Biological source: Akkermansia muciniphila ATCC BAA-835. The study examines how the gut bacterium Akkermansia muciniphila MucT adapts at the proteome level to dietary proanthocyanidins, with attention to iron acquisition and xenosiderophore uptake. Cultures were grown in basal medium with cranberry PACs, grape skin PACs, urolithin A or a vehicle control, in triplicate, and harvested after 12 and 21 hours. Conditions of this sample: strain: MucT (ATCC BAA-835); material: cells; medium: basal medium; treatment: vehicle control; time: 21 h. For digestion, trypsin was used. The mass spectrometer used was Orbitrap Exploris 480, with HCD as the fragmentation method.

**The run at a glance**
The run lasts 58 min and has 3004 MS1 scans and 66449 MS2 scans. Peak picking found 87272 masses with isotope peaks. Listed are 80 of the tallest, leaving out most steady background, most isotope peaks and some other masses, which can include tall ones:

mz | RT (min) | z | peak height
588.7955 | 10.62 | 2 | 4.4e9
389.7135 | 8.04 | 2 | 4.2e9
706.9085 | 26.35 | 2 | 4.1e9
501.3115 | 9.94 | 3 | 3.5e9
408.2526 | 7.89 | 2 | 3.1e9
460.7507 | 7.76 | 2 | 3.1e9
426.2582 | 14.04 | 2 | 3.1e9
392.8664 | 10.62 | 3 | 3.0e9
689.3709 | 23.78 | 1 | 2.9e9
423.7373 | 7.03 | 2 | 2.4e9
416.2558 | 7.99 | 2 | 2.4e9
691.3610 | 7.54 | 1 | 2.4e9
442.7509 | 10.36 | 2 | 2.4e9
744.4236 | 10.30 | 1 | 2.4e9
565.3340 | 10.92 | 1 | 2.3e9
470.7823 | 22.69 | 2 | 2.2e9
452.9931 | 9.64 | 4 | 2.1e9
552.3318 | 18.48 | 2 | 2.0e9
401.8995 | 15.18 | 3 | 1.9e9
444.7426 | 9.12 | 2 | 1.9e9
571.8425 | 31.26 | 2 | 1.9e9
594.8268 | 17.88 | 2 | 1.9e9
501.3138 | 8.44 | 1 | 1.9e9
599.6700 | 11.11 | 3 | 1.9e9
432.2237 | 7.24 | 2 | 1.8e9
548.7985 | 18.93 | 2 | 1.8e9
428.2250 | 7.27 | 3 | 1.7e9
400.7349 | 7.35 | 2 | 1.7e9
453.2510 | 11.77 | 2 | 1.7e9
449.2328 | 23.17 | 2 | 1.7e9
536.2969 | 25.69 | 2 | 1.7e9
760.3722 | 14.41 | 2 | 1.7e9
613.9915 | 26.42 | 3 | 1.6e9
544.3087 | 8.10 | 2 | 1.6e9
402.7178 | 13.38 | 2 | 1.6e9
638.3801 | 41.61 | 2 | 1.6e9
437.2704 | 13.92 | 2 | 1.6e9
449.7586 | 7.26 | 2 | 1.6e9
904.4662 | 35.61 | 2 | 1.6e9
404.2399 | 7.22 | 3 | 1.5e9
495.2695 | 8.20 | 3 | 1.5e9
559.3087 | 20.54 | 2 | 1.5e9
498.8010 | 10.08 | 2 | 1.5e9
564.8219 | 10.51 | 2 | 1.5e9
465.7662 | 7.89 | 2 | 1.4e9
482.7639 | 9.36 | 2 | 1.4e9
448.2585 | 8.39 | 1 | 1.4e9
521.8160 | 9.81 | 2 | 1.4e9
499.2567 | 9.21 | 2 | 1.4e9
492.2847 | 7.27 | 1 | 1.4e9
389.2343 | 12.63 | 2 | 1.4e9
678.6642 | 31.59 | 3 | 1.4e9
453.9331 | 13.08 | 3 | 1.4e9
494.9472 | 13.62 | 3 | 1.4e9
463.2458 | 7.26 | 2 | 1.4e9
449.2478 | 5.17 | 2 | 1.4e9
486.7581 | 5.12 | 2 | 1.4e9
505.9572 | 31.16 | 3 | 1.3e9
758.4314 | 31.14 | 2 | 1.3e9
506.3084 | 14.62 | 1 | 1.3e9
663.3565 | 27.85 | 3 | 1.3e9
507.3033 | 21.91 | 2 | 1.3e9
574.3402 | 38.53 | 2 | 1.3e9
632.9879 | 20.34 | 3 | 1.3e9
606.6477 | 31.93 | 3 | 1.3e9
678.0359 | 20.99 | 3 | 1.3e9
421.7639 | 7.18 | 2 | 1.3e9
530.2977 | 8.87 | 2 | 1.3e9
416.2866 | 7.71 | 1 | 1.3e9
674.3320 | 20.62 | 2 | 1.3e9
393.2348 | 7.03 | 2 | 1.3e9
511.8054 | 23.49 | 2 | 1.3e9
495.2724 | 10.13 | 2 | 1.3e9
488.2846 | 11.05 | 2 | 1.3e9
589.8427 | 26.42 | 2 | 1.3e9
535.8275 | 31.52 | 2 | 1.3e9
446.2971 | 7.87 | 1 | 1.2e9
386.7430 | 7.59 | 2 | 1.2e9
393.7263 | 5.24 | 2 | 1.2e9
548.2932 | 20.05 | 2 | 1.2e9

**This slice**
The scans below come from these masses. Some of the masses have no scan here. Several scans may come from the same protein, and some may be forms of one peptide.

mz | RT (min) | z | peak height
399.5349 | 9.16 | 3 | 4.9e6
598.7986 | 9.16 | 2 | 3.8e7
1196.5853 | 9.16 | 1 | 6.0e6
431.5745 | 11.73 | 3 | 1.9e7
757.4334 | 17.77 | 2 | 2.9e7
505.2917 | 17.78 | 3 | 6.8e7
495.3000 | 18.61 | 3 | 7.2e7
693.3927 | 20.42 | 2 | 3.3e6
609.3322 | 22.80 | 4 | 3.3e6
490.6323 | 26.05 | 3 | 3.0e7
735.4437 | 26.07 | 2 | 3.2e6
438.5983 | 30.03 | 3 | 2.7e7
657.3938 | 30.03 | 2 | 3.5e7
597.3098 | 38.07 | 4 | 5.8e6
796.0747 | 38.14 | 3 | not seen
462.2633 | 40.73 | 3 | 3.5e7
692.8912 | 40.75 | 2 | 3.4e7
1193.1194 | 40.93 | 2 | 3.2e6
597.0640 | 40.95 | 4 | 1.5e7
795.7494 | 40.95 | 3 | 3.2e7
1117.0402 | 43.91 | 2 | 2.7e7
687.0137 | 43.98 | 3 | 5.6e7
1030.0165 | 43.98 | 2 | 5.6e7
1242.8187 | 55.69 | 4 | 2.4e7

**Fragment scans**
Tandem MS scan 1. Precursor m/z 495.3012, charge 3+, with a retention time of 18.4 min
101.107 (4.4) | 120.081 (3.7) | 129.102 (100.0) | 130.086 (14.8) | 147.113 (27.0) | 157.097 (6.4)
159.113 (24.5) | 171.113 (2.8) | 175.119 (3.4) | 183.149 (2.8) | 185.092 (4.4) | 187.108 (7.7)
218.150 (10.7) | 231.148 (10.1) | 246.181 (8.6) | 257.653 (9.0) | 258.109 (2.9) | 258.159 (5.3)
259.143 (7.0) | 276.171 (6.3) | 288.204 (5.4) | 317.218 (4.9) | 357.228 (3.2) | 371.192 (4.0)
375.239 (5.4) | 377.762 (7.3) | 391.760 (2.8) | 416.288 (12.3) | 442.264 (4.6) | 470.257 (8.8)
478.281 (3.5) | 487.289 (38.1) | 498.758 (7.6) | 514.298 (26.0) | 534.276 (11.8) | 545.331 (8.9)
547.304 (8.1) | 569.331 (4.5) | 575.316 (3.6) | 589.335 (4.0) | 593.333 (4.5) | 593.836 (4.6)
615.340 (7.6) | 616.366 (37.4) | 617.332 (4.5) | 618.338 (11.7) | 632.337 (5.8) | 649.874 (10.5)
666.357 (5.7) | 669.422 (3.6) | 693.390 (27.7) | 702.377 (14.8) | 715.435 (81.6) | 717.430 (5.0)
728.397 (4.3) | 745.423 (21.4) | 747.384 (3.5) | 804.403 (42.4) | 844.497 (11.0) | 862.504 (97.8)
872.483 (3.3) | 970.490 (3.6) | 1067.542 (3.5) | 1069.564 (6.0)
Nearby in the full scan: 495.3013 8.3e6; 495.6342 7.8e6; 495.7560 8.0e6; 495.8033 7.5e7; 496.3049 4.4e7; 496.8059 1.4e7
Peak annotations:
- y1, 175.119
- y2, 288.204
- y4, 514.298
- y4 2+, 257.653
- y5, 615.340
- y6, 702.377
- b7 2+, 391.760
- imm K, 101.107
Putative IDs:
1. VKKLEALSTPELR - probable
Protein: Carbamoyl phosphate synthase large chain (carB, B2UPH5)
Further peaks fit a co-eluting peptide: KFVAEGLVK/2 at m/z 495.80, with y1 147.113, y2 246.181, b2 276.171, b3 375.239, y4 416.288, y5 545.331, b5 575.316, y6 616.366, b6 632.337, y7 715.435, b7 745.423, b8 844.497, y8 862.504

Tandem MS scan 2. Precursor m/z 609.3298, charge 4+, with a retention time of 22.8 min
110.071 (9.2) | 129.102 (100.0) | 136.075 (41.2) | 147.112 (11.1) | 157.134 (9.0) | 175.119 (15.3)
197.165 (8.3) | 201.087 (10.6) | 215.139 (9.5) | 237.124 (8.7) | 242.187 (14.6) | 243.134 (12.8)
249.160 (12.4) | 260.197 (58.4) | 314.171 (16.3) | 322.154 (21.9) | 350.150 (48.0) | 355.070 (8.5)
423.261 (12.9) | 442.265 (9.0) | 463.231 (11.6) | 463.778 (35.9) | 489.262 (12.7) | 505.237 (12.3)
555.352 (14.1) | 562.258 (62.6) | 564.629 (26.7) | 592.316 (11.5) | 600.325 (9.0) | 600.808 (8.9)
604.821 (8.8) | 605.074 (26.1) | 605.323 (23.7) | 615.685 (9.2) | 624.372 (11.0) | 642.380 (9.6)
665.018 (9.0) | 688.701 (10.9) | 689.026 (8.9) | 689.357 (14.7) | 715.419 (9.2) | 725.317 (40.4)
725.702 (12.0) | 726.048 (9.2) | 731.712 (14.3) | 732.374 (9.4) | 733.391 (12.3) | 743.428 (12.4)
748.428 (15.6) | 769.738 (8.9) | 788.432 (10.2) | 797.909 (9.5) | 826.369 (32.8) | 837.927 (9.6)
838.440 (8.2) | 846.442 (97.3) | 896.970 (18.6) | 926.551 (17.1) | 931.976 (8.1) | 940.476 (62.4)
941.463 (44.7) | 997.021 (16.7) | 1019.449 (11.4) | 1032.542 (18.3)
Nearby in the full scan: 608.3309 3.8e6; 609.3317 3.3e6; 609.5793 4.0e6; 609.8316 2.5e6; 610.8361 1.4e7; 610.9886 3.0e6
Peak annotations:
- y1, 175.119
- y4, 505.237
- y5, 562.258
- y6, 725.317
- y7, 826.369
- y12 2+, 733.391
- y12 3+, 489.262
- y13 2+, 797.909
- y14 2+, 846.442
- y14 3+, 564.629
- y15 2+, 896.970
- y16 2+, 940.476
- y17 2+, 997.021
- y17 3+, 665.018
- y18 2+, 1032.542
- y18 3+, 688.701
- y19 3+, 731.712
- b2, 242.187
- b4, 442.265
- b5, 555.352
- b6, 642.380
- b7, 743.428
- b13 2+, 748.428
- y14-NH3 2+, 837.927
- y16-NH3 2+, 931.976
- b6-H2O, 624.372
- p-H2O 4+, 604.821
- p-NH3 4+, 605.074
- EA internal, 201.087
- IT internal, 215.139
- LE internal, 243.134
- LEA internal, 314.171
- imm Y, 136.075
- p-NH3 4+ iso1, 605.323
Putative IDs:
1. KLEALSTPELREKITYGNSER - confident
Protein: Carbamoyl phosphate synthase large chain (carB, B2UPH5)

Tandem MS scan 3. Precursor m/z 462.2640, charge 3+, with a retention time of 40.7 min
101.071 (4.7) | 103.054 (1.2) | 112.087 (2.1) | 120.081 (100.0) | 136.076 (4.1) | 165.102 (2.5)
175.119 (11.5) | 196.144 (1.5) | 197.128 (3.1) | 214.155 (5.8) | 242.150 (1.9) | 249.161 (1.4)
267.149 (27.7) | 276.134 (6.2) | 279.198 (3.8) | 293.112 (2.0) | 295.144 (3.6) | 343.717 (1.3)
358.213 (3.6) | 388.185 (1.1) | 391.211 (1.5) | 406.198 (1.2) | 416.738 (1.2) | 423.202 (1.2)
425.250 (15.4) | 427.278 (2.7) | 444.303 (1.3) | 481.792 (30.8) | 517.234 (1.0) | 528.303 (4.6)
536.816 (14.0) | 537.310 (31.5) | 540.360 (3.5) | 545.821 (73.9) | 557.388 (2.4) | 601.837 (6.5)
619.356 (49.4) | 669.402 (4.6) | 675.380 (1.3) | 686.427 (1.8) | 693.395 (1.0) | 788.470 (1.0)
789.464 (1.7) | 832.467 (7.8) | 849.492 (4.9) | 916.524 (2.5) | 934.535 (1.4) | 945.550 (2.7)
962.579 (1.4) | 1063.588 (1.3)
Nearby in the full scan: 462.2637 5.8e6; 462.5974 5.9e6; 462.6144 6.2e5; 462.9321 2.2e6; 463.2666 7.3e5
Peak annotations:
- y1, 175.119
- y3, 444.303
- y4, 557.388
- y4 2+, 279.198
- y5, 686.427
- y5 2+, 343.717
- y6, 849.492
- y6 2+, 425.250
- y7, 962.579
- y7 2+, 481.792
- y8 2+, 545.821
- y9 2+, 619.356
- b2, 295.144
- b3, 423.202
- y3-NH3, 427.278
- y4-NH3, 540.360
- y5-NH3, 669.402
- y6-NH3, 832.467
- y6-NH3 2+, 416.738
- y7-NH3, 945.550
- y8-H2O 2+, 536.816
- y8-NH3 2+, 537.310
- a2, 267.149
- QI-CO internal, 214.155
- QI internal, 242.150
- FQ internal, 276.134
- YE internal, 293.112
- IYE-H2O internal, 388.185
- IYE internal, 406.198
- imm Q, 101.071
- imm R-NH3, 112.087
- imm F, 120.081
- imm Y, 136.076
Putative IDs:
1. FFQIYELLRR - confident
Protein: Carbamoyl phosphate synthase large chain (carB, B2UPH5)

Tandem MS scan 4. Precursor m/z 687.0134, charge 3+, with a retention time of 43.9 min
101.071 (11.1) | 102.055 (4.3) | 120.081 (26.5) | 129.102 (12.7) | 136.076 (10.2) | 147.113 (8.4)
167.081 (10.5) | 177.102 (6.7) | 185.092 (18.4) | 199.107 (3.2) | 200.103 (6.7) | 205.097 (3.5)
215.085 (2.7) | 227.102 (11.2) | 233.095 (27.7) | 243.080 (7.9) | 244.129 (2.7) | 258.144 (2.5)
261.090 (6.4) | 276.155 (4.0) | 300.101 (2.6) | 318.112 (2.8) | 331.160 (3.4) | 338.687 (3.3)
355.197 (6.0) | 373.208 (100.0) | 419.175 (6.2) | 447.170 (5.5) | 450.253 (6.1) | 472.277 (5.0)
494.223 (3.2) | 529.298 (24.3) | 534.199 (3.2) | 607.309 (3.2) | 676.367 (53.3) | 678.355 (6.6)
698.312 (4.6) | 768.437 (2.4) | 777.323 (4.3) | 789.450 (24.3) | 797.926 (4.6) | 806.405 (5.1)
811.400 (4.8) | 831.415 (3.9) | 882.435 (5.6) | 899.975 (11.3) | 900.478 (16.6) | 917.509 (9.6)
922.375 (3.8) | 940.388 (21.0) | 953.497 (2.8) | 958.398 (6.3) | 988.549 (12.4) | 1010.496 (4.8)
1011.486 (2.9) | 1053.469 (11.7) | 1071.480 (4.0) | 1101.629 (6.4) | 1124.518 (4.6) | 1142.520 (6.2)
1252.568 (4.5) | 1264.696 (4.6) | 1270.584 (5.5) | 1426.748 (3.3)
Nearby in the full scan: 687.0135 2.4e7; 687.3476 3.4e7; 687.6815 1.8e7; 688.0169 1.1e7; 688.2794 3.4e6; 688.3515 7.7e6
Peak annotations:
- y1, 147.113
- y2, 276.155
- y3, 373.208
- y4, 472.277
- y5, 529.298
- y6, 676.367
- y6 2+, 338.687
- y7, 789.450
- y8, 917.509
- y9, 988.549
- y10, 1101.629
- y11, 1264.696
- y14 2+, 797.926
- y16 2+, 899.975
- b2, 261.090
- b3, 318.112
- b8, 958.398
- b9, 1071.480
- b10, 1142.520
- b11, 1270.584
- y1-H2O, 129.102
- y2-H2O, 258.144
- y3-H2O, 355.197
- y8-NH3, 900.478
- y8-H2O 2+, 450.253
- b2-H2O, 243.080
- b3-H2O, 300.101
- b4-H2O, 447.170
- b5-H2O, 534.199
- b7-H2O, 777.323
- b8-H2O, 940.388
- b9-H2O, 1053.469
- b11-H2O, 1252.568
- a1, 102.055
- a2, 233.095
- GF-CO internal, 177.102
- PE-CO internal, 199.107
- AQ internal, 200.103
- GF internal, 205.097
- PE internal, 227.102
- DK internal, 244.129
- SDK internal, 331.160
- SDKY internal, 494.223
- imm Q, 101.071
- imm F, 120.081
- imm Y, 136.076
Putative IDs:
1. EMGFSDKYLAQIFGVPEK - confident
Protein: Carbamoyl phosphate synthase large chain (carB, B2UPH5)

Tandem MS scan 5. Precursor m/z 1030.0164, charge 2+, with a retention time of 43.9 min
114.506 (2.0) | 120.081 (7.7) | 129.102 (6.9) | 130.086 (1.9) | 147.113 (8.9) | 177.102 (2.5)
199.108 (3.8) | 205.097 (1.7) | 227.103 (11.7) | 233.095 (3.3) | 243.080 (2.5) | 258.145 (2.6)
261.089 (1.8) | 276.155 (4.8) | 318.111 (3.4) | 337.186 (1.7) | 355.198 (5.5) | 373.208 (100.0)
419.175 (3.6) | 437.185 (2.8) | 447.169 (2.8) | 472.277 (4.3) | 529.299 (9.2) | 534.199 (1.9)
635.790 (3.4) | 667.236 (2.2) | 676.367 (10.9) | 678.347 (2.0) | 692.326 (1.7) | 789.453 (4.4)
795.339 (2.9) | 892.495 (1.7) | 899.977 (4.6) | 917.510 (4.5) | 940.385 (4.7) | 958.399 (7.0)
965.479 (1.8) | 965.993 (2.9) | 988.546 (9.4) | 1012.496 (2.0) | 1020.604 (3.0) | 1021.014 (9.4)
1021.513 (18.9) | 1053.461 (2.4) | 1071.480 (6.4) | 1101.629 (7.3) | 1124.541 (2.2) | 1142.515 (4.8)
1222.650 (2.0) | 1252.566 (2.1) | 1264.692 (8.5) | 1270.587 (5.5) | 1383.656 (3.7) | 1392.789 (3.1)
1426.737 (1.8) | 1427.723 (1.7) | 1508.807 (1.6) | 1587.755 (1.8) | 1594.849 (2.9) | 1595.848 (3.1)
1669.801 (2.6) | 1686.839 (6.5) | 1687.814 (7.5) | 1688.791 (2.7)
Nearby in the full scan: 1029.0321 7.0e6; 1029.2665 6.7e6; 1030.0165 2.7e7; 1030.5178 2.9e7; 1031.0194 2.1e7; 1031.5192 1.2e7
The same neutral mass as scan 4, in a different charge state and at about the same time. The peaks in common include that scan's y5, y6, y7, y8, y9, y10, y11 and y16 2+.
Peak annotations:
- y1, 147.113
- y2, 276.155
- y3, 373.208
- y4, 472.277
- y5, 529.299
- y6, 676.367
- y7, 789.453
- y8, 917.510
- y9, 988.546
- y10, 1101.629
- y11, 1264.692
- y12, 1392.789
- y14, 1594.849
- y16 2+, 899.977
- y17 2+, 965.479
- b2, 261.089
- b3, 318.111
- b6, 667.236
- b7, 795.339
- b8, 958.399
- b9, 1071.480
- b10, 1142.515
- b11, 1270.587
- b11 2+, 635.790
- b12, 1383.656
- b12 2+, 692.326
- b14, 1587.755
- b15, 1686.839
- y1-H2O, 129.102
- y1-NH3, 130.086
- y2-H2O, 258.145
- y3-H2O, 355.198
- b2-H2O, 243.080
- b4-H2O, 447.169
- b5-H2O, 534.199
- b8-H2O, 940.385
- b9-H2O, 1053.461
- b11-H2O, 1252.566
- b15-NH3, 1669.801
- a2, 233.095
- p-H2O 2+, 1021.014
- p-NH3 2+, 1021.513
- GF-CO internal, 177.102
- PE-CO internal, 199.108
- GF internal, 205.097
- PE internal, 227.103
- imm F, 120.081
- y14 iso1, 1595.848
Putative IDs:
1. EMGFSDKYLAQIFGVPEK - confident
Protein: Carbamoyl phosphate synthase large chain (carB, B2UPH5)

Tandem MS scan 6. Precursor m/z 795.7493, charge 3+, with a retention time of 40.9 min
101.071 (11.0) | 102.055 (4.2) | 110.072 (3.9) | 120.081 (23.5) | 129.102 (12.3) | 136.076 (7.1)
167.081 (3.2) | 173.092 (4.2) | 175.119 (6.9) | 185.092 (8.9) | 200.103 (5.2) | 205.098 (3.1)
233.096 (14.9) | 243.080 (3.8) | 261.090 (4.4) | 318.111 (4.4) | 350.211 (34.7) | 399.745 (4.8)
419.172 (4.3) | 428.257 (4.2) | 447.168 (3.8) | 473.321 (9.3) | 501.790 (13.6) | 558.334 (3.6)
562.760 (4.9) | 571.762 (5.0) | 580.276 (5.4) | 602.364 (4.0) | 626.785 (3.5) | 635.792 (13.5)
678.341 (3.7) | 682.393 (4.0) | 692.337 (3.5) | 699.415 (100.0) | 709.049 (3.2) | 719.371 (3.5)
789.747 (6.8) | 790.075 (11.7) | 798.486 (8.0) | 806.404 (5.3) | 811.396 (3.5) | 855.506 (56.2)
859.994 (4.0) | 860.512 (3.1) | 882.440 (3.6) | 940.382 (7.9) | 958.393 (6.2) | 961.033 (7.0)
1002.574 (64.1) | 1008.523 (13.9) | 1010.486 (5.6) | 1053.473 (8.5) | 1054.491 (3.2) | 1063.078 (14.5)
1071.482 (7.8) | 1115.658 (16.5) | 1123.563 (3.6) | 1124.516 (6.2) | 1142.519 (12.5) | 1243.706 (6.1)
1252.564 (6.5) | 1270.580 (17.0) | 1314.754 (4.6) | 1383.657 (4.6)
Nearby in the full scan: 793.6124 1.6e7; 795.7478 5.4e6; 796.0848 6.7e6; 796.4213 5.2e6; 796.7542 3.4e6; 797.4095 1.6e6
Against scan 4, this peptide measures about 326.21 Da heavier. Shared peaks include scan 4's b2, b3, b8, b9, b10 and b11. Shifted by that mass: scan 4's y1 to 473.321 (y4 here), y2 to 602.364 (y5 here), y3 to 699.415 (y6 here), y4 to 798.486 (y7 here), y5 to 855.506 (y8 here).
Peak annotations:
- y1, 175.119
- y4, 473.321
- y5, 602.364
- y6, 699.415
- y6 2+, 350.211
- y7, 798.486
- y7 2+, 399.745
- y8, 855.506
- y8 2+, 428.257
- y9, 1002.574
- y9 2+, 501.790
- y10, 1115.658
- y10 2+, 558.334
- y11, 1243.706
- y12, 1314.754
- y15 2+, 859.994
- y17 2+, 961.033
- y19 2+, 1063.078
- y19 3+, 709.049
- b2, 261.090
- b3, 318.111
- b8, 958.393
- b9, 1071.482
- b10, 1142.519
- b10 2+, 571.762
- b11, 1270.580
- b11 2+, 635.792
- b12, 1383.657
- b12 2+, 692.337
- y6-NH3, 682.393
- b2-H2O, 243.080
- b4-H2O, 447.168
- b8-H2O, 940.382
- b9-H2O, 1053.473
- b10-H2O, 1124.516
- b10-H2O 2+, 562.760
- b11-H2O, 1252.564
- b11-H2O 2+, 626.785
- a1, 102.055
- a2, 233.096
- p-H2O 3+, 789.747
- p-NH3 3+, 790.075
- AQ internal, 200.103
- GF internal, 205.098
- imm Q, 101.071
- imm F, 120.081
- imm Y, 136.076
Putative IDs:
1. EMGFSDKYLAQIFGVPEKAVR - confident
Protein: Carbamoyl phosphate synthase large chain (carB, B2UPH5)

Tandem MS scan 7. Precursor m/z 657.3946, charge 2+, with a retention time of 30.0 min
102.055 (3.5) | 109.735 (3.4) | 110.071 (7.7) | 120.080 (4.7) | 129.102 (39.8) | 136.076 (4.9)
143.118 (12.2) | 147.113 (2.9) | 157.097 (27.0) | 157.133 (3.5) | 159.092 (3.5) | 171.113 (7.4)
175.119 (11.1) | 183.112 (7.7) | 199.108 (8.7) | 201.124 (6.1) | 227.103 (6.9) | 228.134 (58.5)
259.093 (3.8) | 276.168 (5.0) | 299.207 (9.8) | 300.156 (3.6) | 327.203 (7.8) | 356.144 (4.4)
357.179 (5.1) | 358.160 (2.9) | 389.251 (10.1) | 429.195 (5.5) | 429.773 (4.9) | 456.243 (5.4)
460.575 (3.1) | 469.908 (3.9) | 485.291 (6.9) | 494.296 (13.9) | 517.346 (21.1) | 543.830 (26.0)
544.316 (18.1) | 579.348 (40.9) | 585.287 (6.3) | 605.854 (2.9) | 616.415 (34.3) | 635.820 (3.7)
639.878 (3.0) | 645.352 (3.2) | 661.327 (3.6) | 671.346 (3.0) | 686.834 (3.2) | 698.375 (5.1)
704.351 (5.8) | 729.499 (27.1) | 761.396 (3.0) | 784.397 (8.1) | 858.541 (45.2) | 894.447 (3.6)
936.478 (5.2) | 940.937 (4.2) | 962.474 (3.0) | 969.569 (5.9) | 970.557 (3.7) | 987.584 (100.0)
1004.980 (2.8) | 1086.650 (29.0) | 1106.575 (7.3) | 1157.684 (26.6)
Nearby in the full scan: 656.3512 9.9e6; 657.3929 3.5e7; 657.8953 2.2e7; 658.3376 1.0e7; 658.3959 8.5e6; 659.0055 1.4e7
Peak annotations:
- y1, 175.119
- y2, 276.168
- y3, 389.251
- y4, 517.346
- y5, 616.415
- y6, 729.499
- y7, 858.541
- y7 2+, 429.773
- y8, 987.584
- y8 2+, 494.296
- y9, 1086.650
- y9 2+, 543.830
- y10, 1157.684
- y10 2+, 579.348
- b2, 157.097
- b3, 228.134
- b4, 327.203
- b5, 456.243
- b6, 585.287
- b7, 698.375
- y8-H2O, 969.569
- y8-NH3, 970.557
- y8-H2O 2+, 485.291
- a2, 129.102
- a4, 299.207
- VA-CO internal, 143.118
- VA internal, 171.113
- EE internal, 259.093
- AVE internal, 300.156
- VEE internal, 358.160
- AVEE internal, 429.195
- imm E, 102.055
Putative IDs:
1. GVAVEEIVKLTR - confident
Protein: Carbamoyl phosphate synthase large chain (carB, B2UPH5)

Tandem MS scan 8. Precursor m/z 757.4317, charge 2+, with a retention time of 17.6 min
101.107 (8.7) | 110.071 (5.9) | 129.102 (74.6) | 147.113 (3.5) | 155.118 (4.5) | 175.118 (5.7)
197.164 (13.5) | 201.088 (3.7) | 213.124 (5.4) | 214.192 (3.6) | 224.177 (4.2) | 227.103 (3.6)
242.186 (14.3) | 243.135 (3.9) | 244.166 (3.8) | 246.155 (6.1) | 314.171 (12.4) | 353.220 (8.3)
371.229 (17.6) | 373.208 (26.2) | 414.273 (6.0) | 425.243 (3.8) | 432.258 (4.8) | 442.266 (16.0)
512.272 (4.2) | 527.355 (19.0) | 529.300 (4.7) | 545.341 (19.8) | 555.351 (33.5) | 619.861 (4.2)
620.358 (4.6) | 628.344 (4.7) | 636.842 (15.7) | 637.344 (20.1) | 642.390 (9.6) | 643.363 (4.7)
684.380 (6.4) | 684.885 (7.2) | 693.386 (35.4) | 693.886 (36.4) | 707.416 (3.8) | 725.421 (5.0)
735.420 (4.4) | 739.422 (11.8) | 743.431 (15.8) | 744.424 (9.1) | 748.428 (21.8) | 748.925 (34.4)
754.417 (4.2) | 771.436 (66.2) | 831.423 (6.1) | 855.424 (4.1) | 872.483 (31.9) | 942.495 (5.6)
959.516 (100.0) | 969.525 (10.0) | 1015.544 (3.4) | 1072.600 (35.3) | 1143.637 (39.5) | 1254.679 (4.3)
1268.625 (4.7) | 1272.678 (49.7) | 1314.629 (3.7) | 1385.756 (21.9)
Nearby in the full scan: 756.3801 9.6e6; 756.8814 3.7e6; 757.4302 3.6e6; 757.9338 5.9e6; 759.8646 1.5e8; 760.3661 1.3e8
Against scan 2, this peptide measures about 920.44 Da lighter. Recurring here: scan 2's b2, b4, b5 and b7.
Peak annotations:
- y1, 147.113
- y3, 432.258
- y4, 545.341
- y6, 771.436
- y7, 872.483
- y8, 959.516
- y9, 1072.600
- y10, 1143.637
- y11, 1272.678
- y11 2+, 636.842
- y12, 1385.756
- y12 2+, 693.386
- b2, 242.186
- b3, 371.229
- b4, 442.266
- b5, 555.351
- b7, 743.431
- b9, 969.525
- b11 2+, 619.861
- b12 2+, 684.380
- y1-H2O, 129.102
- y6-NH3, 754.417
- y8-NH3, 942.495
- y11-H2O, 1254.679
- b2-H2O, 224.177
- b3-H2O, 353.220
- b4-NH3, 425.243
- b7-H2O, 725.421
- a1, 101.107
- a2, 214.192
- a4, 414.273
- a5, 527.355
- p-H2O 2+, 748.428
- p-NH3 2+, 748.925
- EA internal, 201.088
- PE internal, 227.103
- LE internal, 243.135
- LEA internal, 314.171
- ALST internal, 373.208
- b11 2+ iso1, 620.358
- y11 2+ iso1, 637.344
- b12 2+ iso1, 684.885
- y12 2+ iso1, 693.886
Putative IDs:
1. KLEALSTPELREK - confident
Protein: Carbamoyl phosphate synthase large chain (carB, B2UPH5)

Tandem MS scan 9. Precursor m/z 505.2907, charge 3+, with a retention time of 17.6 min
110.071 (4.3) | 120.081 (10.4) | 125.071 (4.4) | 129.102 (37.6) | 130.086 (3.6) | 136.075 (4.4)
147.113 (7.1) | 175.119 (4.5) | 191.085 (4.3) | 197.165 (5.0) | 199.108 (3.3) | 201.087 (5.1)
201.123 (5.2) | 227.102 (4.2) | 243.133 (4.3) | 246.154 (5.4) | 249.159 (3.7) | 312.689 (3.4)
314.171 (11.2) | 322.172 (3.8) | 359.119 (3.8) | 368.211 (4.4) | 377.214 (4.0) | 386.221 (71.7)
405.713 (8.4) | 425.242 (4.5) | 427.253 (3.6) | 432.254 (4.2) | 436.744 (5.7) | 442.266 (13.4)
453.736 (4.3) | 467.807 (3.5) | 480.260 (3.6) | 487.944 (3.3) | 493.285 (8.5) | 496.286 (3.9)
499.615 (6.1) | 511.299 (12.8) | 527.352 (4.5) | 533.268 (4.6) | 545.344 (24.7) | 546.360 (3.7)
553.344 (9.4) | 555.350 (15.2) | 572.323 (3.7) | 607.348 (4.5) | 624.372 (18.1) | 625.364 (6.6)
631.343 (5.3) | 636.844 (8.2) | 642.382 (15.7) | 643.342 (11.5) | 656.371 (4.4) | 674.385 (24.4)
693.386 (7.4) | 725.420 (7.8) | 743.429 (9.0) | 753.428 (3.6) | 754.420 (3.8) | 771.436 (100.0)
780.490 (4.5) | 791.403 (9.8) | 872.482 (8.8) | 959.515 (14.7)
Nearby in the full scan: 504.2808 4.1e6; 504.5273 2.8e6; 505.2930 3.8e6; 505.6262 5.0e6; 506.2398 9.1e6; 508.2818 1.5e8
Same neutral mass as scan 8, in a different charge state and at about the same time. Recurring here: that scan's y1, y3, y4, y6, y7, y8, y11 2+ and y12 2+.
Peak annotations:
- y1, 147.113
- y3, 432.254
- y4, 545.344
- y5, 674.385
- y6, 771.436
- y6 2+, 386.221
- y7, 872.482
- y7 2+, 436.744
- y8, 959.515
- y8 2+, 480.260
- y10 2+, 572.323
- y11 2+, 636.844
- y12 2+, 693.386
- b4, 442.266
- b5, 555.350
- b6, 642.382
- b7, 743.429
- y1-H2O, 129.102
- y1-NH3, 130.086
- y5-H2O, 656.371
- y6-H2O, 753.428
- y6-H2O 2+, 377.214
- b4-NH3, 425.242
- b6-H2O, 624.372
- b6-H2O 2+, 312.689
- b7-H2O, 725.420
- a5, 527.352
- p-NH3 3+, 499.615
- TP internal, 199.108
- EA internal, 201.087
- LS internal, 201.123
- PE internal, 227.102
- LE internal, 243.133
- LEA internal, 314.171
- LEAL internal, 427.253
- PELR internal, 496.286
Putative IDs:
1. KLEALSTPELREK - confident
Protein: Carbamoyl phosphate synthase large chain (carB, B2UPH5)

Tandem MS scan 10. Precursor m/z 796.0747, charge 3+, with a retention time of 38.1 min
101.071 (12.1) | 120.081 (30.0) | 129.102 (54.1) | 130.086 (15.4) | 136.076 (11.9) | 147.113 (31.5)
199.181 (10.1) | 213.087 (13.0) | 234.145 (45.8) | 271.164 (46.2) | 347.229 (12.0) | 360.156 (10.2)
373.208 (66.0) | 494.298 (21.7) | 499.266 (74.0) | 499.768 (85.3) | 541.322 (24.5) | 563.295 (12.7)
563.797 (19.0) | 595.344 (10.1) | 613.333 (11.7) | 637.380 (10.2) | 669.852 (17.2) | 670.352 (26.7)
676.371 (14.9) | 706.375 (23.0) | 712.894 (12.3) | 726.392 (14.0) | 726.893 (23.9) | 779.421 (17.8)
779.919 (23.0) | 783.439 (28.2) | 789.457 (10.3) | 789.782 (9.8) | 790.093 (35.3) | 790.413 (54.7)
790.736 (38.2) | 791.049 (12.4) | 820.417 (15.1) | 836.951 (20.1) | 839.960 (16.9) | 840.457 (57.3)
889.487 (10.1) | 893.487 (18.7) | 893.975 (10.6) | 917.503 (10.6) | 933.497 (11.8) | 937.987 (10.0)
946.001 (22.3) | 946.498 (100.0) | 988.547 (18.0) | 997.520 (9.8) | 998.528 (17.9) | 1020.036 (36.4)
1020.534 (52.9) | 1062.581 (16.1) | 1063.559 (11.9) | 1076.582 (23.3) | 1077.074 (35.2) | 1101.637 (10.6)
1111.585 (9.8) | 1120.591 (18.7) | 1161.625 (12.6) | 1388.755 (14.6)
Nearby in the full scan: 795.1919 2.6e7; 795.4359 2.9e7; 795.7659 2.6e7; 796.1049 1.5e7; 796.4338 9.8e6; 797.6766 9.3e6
Compared with scan 4, the neutral mass is about 327.18 Da heavier. Recurring here: scan 4's y1, y3, y6, y7, y8, y9 and y10.
Peak annotations:
- y1, 147.113
- y3, 373.208
- y6, 676.371
- y7, 789.457
- y8, 917.503
- y9, 988.547
- y10, 1101.637
- y1-H2O, 129.102
- y1-NH3, 130.086
- y20-H2O 2+, 1120.591
- a1, 101.071
- p-NH3 3+, 790.413
- imm F, 120.081
- imm Y, 136.076
Putative IDs:
1. QAKEMGFSDKYLAQIFGVPEK - probable
Protein: Carbamoyl phosphate synthase large chain (carB, B2UPH5)
Further peaks fit a co-eluting peptide: RRLDIPMDQVNLLNPDFLSK/3 at m/z 795.43, with y2 234.145, y3 347.229, y4 494.298, b4 541.322, y6 706.375, y7 820.417, b8 997.520

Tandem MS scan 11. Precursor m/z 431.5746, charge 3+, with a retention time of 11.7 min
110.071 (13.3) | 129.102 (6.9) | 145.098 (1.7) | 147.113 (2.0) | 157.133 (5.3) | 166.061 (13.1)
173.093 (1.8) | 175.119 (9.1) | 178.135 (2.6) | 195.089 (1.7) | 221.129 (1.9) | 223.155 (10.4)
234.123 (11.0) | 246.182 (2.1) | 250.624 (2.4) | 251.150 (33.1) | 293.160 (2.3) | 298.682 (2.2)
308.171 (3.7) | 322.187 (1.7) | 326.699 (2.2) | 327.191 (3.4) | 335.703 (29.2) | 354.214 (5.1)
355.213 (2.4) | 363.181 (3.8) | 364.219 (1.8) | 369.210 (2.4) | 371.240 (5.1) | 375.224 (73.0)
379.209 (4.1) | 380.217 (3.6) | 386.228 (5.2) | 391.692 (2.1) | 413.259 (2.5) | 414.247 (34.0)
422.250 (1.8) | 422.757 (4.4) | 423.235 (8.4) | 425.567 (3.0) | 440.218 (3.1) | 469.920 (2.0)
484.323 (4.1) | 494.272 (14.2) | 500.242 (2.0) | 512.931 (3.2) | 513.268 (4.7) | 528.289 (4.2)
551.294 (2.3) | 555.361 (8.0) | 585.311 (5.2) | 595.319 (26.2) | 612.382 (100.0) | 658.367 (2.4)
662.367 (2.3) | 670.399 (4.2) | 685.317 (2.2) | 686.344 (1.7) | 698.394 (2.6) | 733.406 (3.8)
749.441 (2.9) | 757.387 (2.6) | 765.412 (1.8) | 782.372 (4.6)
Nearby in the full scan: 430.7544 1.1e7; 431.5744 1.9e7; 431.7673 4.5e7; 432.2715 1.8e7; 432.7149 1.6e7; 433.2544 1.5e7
Peak annotations:
- y1, 175.119
- y2, 322.187
- y3, 423.235
- y4, 494.272
- y5, 595.319
- b3, 413.259
- b4, 528.289
- b5, 585.311
- b5 2+, 293.160
- b6, 698.394
- a6, 670.399
- p-H2O 3+, 425.567
Putative IDs:
1. RQKDGITATFR - confident
Protein: Carbamoyl phosphate synthase large chain (carB, B2UPH5)
Further peaks fit a co-eluting peptide: LHGALPVR/2 at m/z 431.77, with b2 251.150, b3 308.171, y3 371.240, b4 379.209, y4 484.323, y5 555.361, y6 612.382, y7 749.441

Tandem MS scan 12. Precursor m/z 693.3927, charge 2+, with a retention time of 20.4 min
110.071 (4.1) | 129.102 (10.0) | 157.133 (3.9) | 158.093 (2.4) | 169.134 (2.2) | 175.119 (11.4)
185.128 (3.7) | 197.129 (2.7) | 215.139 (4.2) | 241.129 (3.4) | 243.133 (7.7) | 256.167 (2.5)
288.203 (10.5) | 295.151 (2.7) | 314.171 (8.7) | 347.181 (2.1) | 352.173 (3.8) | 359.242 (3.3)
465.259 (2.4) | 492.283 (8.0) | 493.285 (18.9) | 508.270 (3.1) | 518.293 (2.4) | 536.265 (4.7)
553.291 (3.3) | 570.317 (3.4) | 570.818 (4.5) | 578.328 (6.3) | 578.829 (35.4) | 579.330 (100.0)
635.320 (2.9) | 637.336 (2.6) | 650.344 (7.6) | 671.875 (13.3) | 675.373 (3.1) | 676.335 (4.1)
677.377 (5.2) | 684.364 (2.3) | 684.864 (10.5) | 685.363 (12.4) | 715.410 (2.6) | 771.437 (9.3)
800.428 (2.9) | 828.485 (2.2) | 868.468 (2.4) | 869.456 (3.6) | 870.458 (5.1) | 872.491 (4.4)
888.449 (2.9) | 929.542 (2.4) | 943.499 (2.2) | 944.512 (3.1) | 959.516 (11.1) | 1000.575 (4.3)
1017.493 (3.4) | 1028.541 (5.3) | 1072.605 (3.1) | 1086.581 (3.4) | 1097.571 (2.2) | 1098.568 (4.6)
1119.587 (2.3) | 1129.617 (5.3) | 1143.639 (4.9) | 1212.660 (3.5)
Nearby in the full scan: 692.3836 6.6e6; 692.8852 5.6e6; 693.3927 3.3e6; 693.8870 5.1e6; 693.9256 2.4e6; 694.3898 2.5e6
Relative to scan 8, this peptide measures about 128.08 Da lighter. The peaks in common include that scan's y6, y7, y8, y9 and y10.
Peak annotations:
- y6, 771.437
- y7, 872.491
- y8, 959.516
- y9, 1072.605
- y10, 1143.639
- b2, 243.133
- b3, 314.171
- y1-H2O, 129.102
- a2, 215.139
- p-NH3 2+, 684.864
- p-NH3 2+ iso1, 685.363
Putative IDs:
1. LEALSTPELREK - probable
Protein: Carbamoyl phosphate synthase large chain (carB, B2UPH5)

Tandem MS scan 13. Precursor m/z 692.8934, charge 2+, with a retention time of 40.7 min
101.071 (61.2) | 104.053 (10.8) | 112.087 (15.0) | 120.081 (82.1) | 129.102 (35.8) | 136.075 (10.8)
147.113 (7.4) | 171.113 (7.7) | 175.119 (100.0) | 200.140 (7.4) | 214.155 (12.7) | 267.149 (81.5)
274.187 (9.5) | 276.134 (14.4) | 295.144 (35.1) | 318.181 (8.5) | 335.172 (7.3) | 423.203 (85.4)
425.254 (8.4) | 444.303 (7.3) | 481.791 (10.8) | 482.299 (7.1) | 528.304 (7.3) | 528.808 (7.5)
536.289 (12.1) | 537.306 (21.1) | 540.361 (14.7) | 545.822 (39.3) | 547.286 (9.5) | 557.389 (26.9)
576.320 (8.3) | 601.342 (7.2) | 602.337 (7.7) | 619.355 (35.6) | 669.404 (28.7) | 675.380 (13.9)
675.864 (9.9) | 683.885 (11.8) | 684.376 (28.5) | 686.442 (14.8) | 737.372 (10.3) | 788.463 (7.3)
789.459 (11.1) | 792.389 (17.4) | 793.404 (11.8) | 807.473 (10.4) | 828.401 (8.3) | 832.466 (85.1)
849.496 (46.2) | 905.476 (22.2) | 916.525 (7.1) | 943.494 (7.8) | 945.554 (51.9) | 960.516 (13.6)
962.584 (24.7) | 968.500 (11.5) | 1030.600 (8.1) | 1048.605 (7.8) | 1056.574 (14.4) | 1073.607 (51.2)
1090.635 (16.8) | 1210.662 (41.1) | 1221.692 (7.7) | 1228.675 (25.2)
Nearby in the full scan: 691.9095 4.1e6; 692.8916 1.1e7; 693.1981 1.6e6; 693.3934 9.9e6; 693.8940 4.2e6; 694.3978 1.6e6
The same neutral mass as scan 3, in a different charge state and at about the same time. Shared peaks include that scan's y3, y4, y6, y6 2+, y7, y7 2+, y8 2+ and y9 2+.
Peak annotations:
- y1, 175.119
- y3, 444.303
- y4, 557.389
- y6, 849.496
- y6 2+, 425.254
- y7, 962.584
- y7 2+, 481.791
- y8, 1090.635
- y8 2+, 545.822
- y9 2+, 619.355
- b2, 295.144
- b3, 423.203
- b4, 536.289
- b6, 828.401
- b9, 1210.662
- y4-NH3, 540.361
- y5-NH3, 669.404
- y6-NH3, 832.466
- y7-NH3, 945.554
- y8-NH3, 1073.607
- y8-NH3 2+, 537.306
- a2, 267.149
- p-H2O 2+, 683.885
- p-NH3 2+, 684.376
- FQ internal, 276.134
- imm Q, 101.071
- imm R-NH3, 112.087
- imm F, 120.081
- imm Y, 136.075
Putative IDs:
1. FFQIYELLRR - confident
Protein: Carbamoyl phosphate synthase large chain (carB, B2UPH5)

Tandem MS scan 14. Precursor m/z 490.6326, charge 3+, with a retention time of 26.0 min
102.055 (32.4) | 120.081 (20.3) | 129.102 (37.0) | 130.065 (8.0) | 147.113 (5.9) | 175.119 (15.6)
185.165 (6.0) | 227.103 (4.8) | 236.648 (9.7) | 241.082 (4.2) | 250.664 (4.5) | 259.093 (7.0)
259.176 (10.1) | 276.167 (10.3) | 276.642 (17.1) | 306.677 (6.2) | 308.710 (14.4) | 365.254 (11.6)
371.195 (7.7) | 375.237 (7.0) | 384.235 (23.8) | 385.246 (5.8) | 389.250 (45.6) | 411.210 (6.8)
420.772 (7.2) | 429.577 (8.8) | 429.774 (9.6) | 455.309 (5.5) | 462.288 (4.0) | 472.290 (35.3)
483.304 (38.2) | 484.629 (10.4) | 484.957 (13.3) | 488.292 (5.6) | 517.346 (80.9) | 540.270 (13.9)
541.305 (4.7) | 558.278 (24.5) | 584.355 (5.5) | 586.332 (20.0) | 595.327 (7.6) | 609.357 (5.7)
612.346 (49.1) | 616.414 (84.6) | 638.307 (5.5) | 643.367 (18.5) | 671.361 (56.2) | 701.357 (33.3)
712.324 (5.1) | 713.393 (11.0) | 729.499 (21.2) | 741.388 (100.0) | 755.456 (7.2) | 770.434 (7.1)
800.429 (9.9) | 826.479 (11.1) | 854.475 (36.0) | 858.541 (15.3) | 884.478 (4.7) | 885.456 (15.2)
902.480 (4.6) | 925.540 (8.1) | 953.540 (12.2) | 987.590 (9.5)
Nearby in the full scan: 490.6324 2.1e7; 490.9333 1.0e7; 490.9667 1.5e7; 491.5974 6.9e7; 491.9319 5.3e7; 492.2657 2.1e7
Relative to scan 7, this peptide measures about 156.10 Da heavier. Shared peaks include scan 7's y2, y3, y4, y5, y6, y7, y7 2+ and y8. Shifted by that mass: scan 7's b3 to 384.235 (b4 here), b4 to 483.304 (b5 here), b5 to 612.346 (b6 here), b6 to 741.388 (b7 here), b7 to 854.475 (b8 here).
Peak annotations:
- y1, 175.119
- y2, 276.167
- y3, 389.250
- y4, 517.346
- y4 2+, 259.176
- y5, 616.414
- y5 2+, 308.710
- y6, 729.499
- y6 2+, 365.254
- y7, 858.541
- y7 2+, 429.774
- y8, 987.590
- b4, 384.235
- b5, 483.304
- b6, 612.346
- b6 2+, 306.677
- b7, 741.388
- b7 2+, 371.195
- b8, 854.475
- b9, 953.540
- y4-NH3 2+, 250.664
- y7-H2O 2+, 420.772
- a5, 455.309
- a6, 584.355
- a7, 713.393
- a8, 826.479
- a9, 925.540
- p-H2O 3+, 484.629
- p-NH3 3+, 484.957
- EE-H2O internal, 241.082
- EE internal, 259.093
- imm E, 102.055
Putative IDs:
1. RGVAVEEIVKLTR - confident
Protein: Carbamoyl phosphate synthase large chain (carB, B2UPH5)
Further peaks fit a co-eluting peptide: RQWSLVDNPSLR/3 at m/z 490.93, with y3 375.237, y4 472.290, b4 558.278, y5 586.332, b5 671.361, y6 701.357, b6 770.434, y7 800.429, b7 885.456

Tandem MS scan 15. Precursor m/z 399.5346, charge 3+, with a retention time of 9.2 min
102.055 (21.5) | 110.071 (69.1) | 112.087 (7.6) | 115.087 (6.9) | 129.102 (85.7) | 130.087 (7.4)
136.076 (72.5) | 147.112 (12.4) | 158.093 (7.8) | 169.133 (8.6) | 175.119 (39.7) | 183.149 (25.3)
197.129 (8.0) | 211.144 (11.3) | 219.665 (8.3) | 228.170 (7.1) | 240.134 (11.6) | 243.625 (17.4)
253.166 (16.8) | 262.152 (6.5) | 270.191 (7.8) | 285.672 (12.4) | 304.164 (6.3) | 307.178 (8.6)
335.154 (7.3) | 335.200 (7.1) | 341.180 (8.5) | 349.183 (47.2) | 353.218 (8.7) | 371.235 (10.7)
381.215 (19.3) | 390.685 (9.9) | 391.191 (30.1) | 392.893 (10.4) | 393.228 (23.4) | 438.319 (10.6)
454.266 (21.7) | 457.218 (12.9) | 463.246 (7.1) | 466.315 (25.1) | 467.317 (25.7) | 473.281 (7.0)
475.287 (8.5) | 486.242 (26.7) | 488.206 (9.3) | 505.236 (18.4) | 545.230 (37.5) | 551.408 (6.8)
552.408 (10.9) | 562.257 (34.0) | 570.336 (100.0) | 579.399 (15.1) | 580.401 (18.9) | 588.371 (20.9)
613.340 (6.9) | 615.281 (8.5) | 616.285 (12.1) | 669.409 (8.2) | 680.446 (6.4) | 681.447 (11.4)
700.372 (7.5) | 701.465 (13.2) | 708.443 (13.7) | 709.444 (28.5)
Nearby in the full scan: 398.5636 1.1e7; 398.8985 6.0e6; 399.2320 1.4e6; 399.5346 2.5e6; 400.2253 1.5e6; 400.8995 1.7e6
Compared with scan 2, the neutral mass is about 1237.71 Da lighter. The peaks in common include scan 2's y1, y4 and y5.
Peak annotations:
- y1, 175.119
- y2, 304.164
- y3, 391.191
- y4, 505.236
- y5, 562.257
- b3, 371.235
- y1-NH3, 158.093
- y4-NH3, 488.206
- y5-NH3, 545.230
- b2-H2O, 240.134
- b3-H2O, 353.218
- b4-H2O, 454.266
- a1, 102.055
- imm R-NH3, 112.087
- imm Y, 136.076
Putative IDs:
1. EKITYGNSER - confident
Protein: Carbamoyl phosphate synthase large chain (carB, B2UPH5)
Further peaks fit a co-eluting peptide: IRPVLEHSSR/3 at m/z 398.56, with y2 262.152, b2 270.191, y3 349.183, b4 466.315, y4 486.242, b5 579.399, y5 615.281, b6 708.443

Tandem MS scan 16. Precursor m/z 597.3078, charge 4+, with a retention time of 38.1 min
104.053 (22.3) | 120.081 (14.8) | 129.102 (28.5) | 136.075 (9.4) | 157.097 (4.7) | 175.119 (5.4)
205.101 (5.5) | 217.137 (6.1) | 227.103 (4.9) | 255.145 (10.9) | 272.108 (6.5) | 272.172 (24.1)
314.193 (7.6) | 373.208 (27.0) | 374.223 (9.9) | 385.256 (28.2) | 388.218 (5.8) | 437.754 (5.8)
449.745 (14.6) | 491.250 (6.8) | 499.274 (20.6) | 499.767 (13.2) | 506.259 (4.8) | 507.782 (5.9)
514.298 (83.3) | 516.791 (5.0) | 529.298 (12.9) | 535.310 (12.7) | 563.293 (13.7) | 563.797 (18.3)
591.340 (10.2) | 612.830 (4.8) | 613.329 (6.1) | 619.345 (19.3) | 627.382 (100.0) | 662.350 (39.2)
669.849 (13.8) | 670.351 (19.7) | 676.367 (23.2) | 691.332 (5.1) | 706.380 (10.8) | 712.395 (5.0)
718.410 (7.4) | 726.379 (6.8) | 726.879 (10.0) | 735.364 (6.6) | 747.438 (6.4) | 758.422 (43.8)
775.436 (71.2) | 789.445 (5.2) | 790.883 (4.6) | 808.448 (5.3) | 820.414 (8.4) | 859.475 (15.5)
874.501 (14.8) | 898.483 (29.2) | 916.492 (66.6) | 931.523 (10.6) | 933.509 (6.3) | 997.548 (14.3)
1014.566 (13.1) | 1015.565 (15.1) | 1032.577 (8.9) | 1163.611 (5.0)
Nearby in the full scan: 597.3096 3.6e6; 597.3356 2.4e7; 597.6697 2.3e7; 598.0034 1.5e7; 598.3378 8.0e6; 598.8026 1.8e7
Same neutral mass as scan 10, at another charge and at about the same time. The peaks in common include that scan's y3, y6 and y7.
Peak annotations:
- y3, 373.208
- y5, 529.298
- y6, 676.367
- y7, 789.445
- b13 2+, 735.364
- y1-H2O, 129.102
- b12-NH3 2+, 691.332
- b14-NH3 2+, 790.883
- imm M, 104.053
- imm F, 120.081
- imm Y, 136.075
Putative IDs:
1. QAKEMGFSDKYLAQIFGVPEK - probable
Protein: Carbamoyl phosphate synthase large chain (carB, B2UPH5)
Further peaks fit a co-eluting peptide: GVKVDYLVGTMIEIPR/3 at m/z 597.33, with b2 157.097, y1 175.119, y2 272.172, y3 385.256, y4 514.298, y5 627.382, b6 662.350, y6 758.422, b7 775.436, y7 859.475, b8 874.501, y8 916.492, b9 931.523, y9 1015.565, b10 1032.577, b11 1163.611

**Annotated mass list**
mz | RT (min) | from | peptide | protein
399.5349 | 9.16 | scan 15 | EKITYGNSER | carB
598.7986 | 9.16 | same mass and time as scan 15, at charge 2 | EKITYGNSER | carB
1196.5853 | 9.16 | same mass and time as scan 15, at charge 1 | EKITYGNSER | carB
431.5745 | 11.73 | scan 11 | RQKDGITATFR | carB
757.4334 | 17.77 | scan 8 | KLEALSTPELREK | carB
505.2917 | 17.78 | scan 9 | KLEALSTPELREK | carB
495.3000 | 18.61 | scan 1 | VKKLEALSTPELR | carB
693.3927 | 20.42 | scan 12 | LEALSTPELREK | carB
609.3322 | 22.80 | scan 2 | KLEALSTPELREKITYGNSER | carB
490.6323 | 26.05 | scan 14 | RGVAVEEIVKLTR | carB
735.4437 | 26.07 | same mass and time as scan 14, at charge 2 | RGVAVEEIVKLTR | carB
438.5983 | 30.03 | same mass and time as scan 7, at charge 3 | GVAVEEIVKLTR | carB
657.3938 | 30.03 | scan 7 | GVAVEEIVKLTR | carB
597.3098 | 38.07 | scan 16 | QAKEMGFSDKYLAQIFGVPEK | carB
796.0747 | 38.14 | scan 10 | QAKEMGFSDKYLAQIFGVPEK | carB
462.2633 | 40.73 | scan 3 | FFQIYELLRR | carB
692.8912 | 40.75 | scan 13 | FFQIYELLRR | carB
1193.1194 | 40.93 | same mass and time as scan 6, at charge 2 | EMGFSDKYLAQIFGVPEKAVR | carB
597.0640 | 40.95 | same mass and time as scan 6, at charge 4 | EMGFSDKYLAQIFGVPEKAVR | carB
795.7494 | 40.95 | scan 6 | EMGFSDKYLAQIFGVPEKAVR | carB
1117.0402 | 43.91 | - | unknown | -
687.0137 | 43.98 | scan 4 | EMGFSDKYLAQIFGVPEK | carB
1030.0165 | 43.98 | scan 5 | EMGFSDKYLAQIFGVPEK | carB
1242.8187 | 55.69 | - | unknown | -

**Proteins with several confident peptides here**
- Scans 1, 2, 3, 4, 5, 6, 7, 8, 9, 10, 11, 12, 13, 14, 15 and 16: 12 peptides of Carbamoyl phosphate synthase large chain (carB, B2UPH5). These scans cover residues 409-453, 487-510 and 513-523 of its 1064 residues.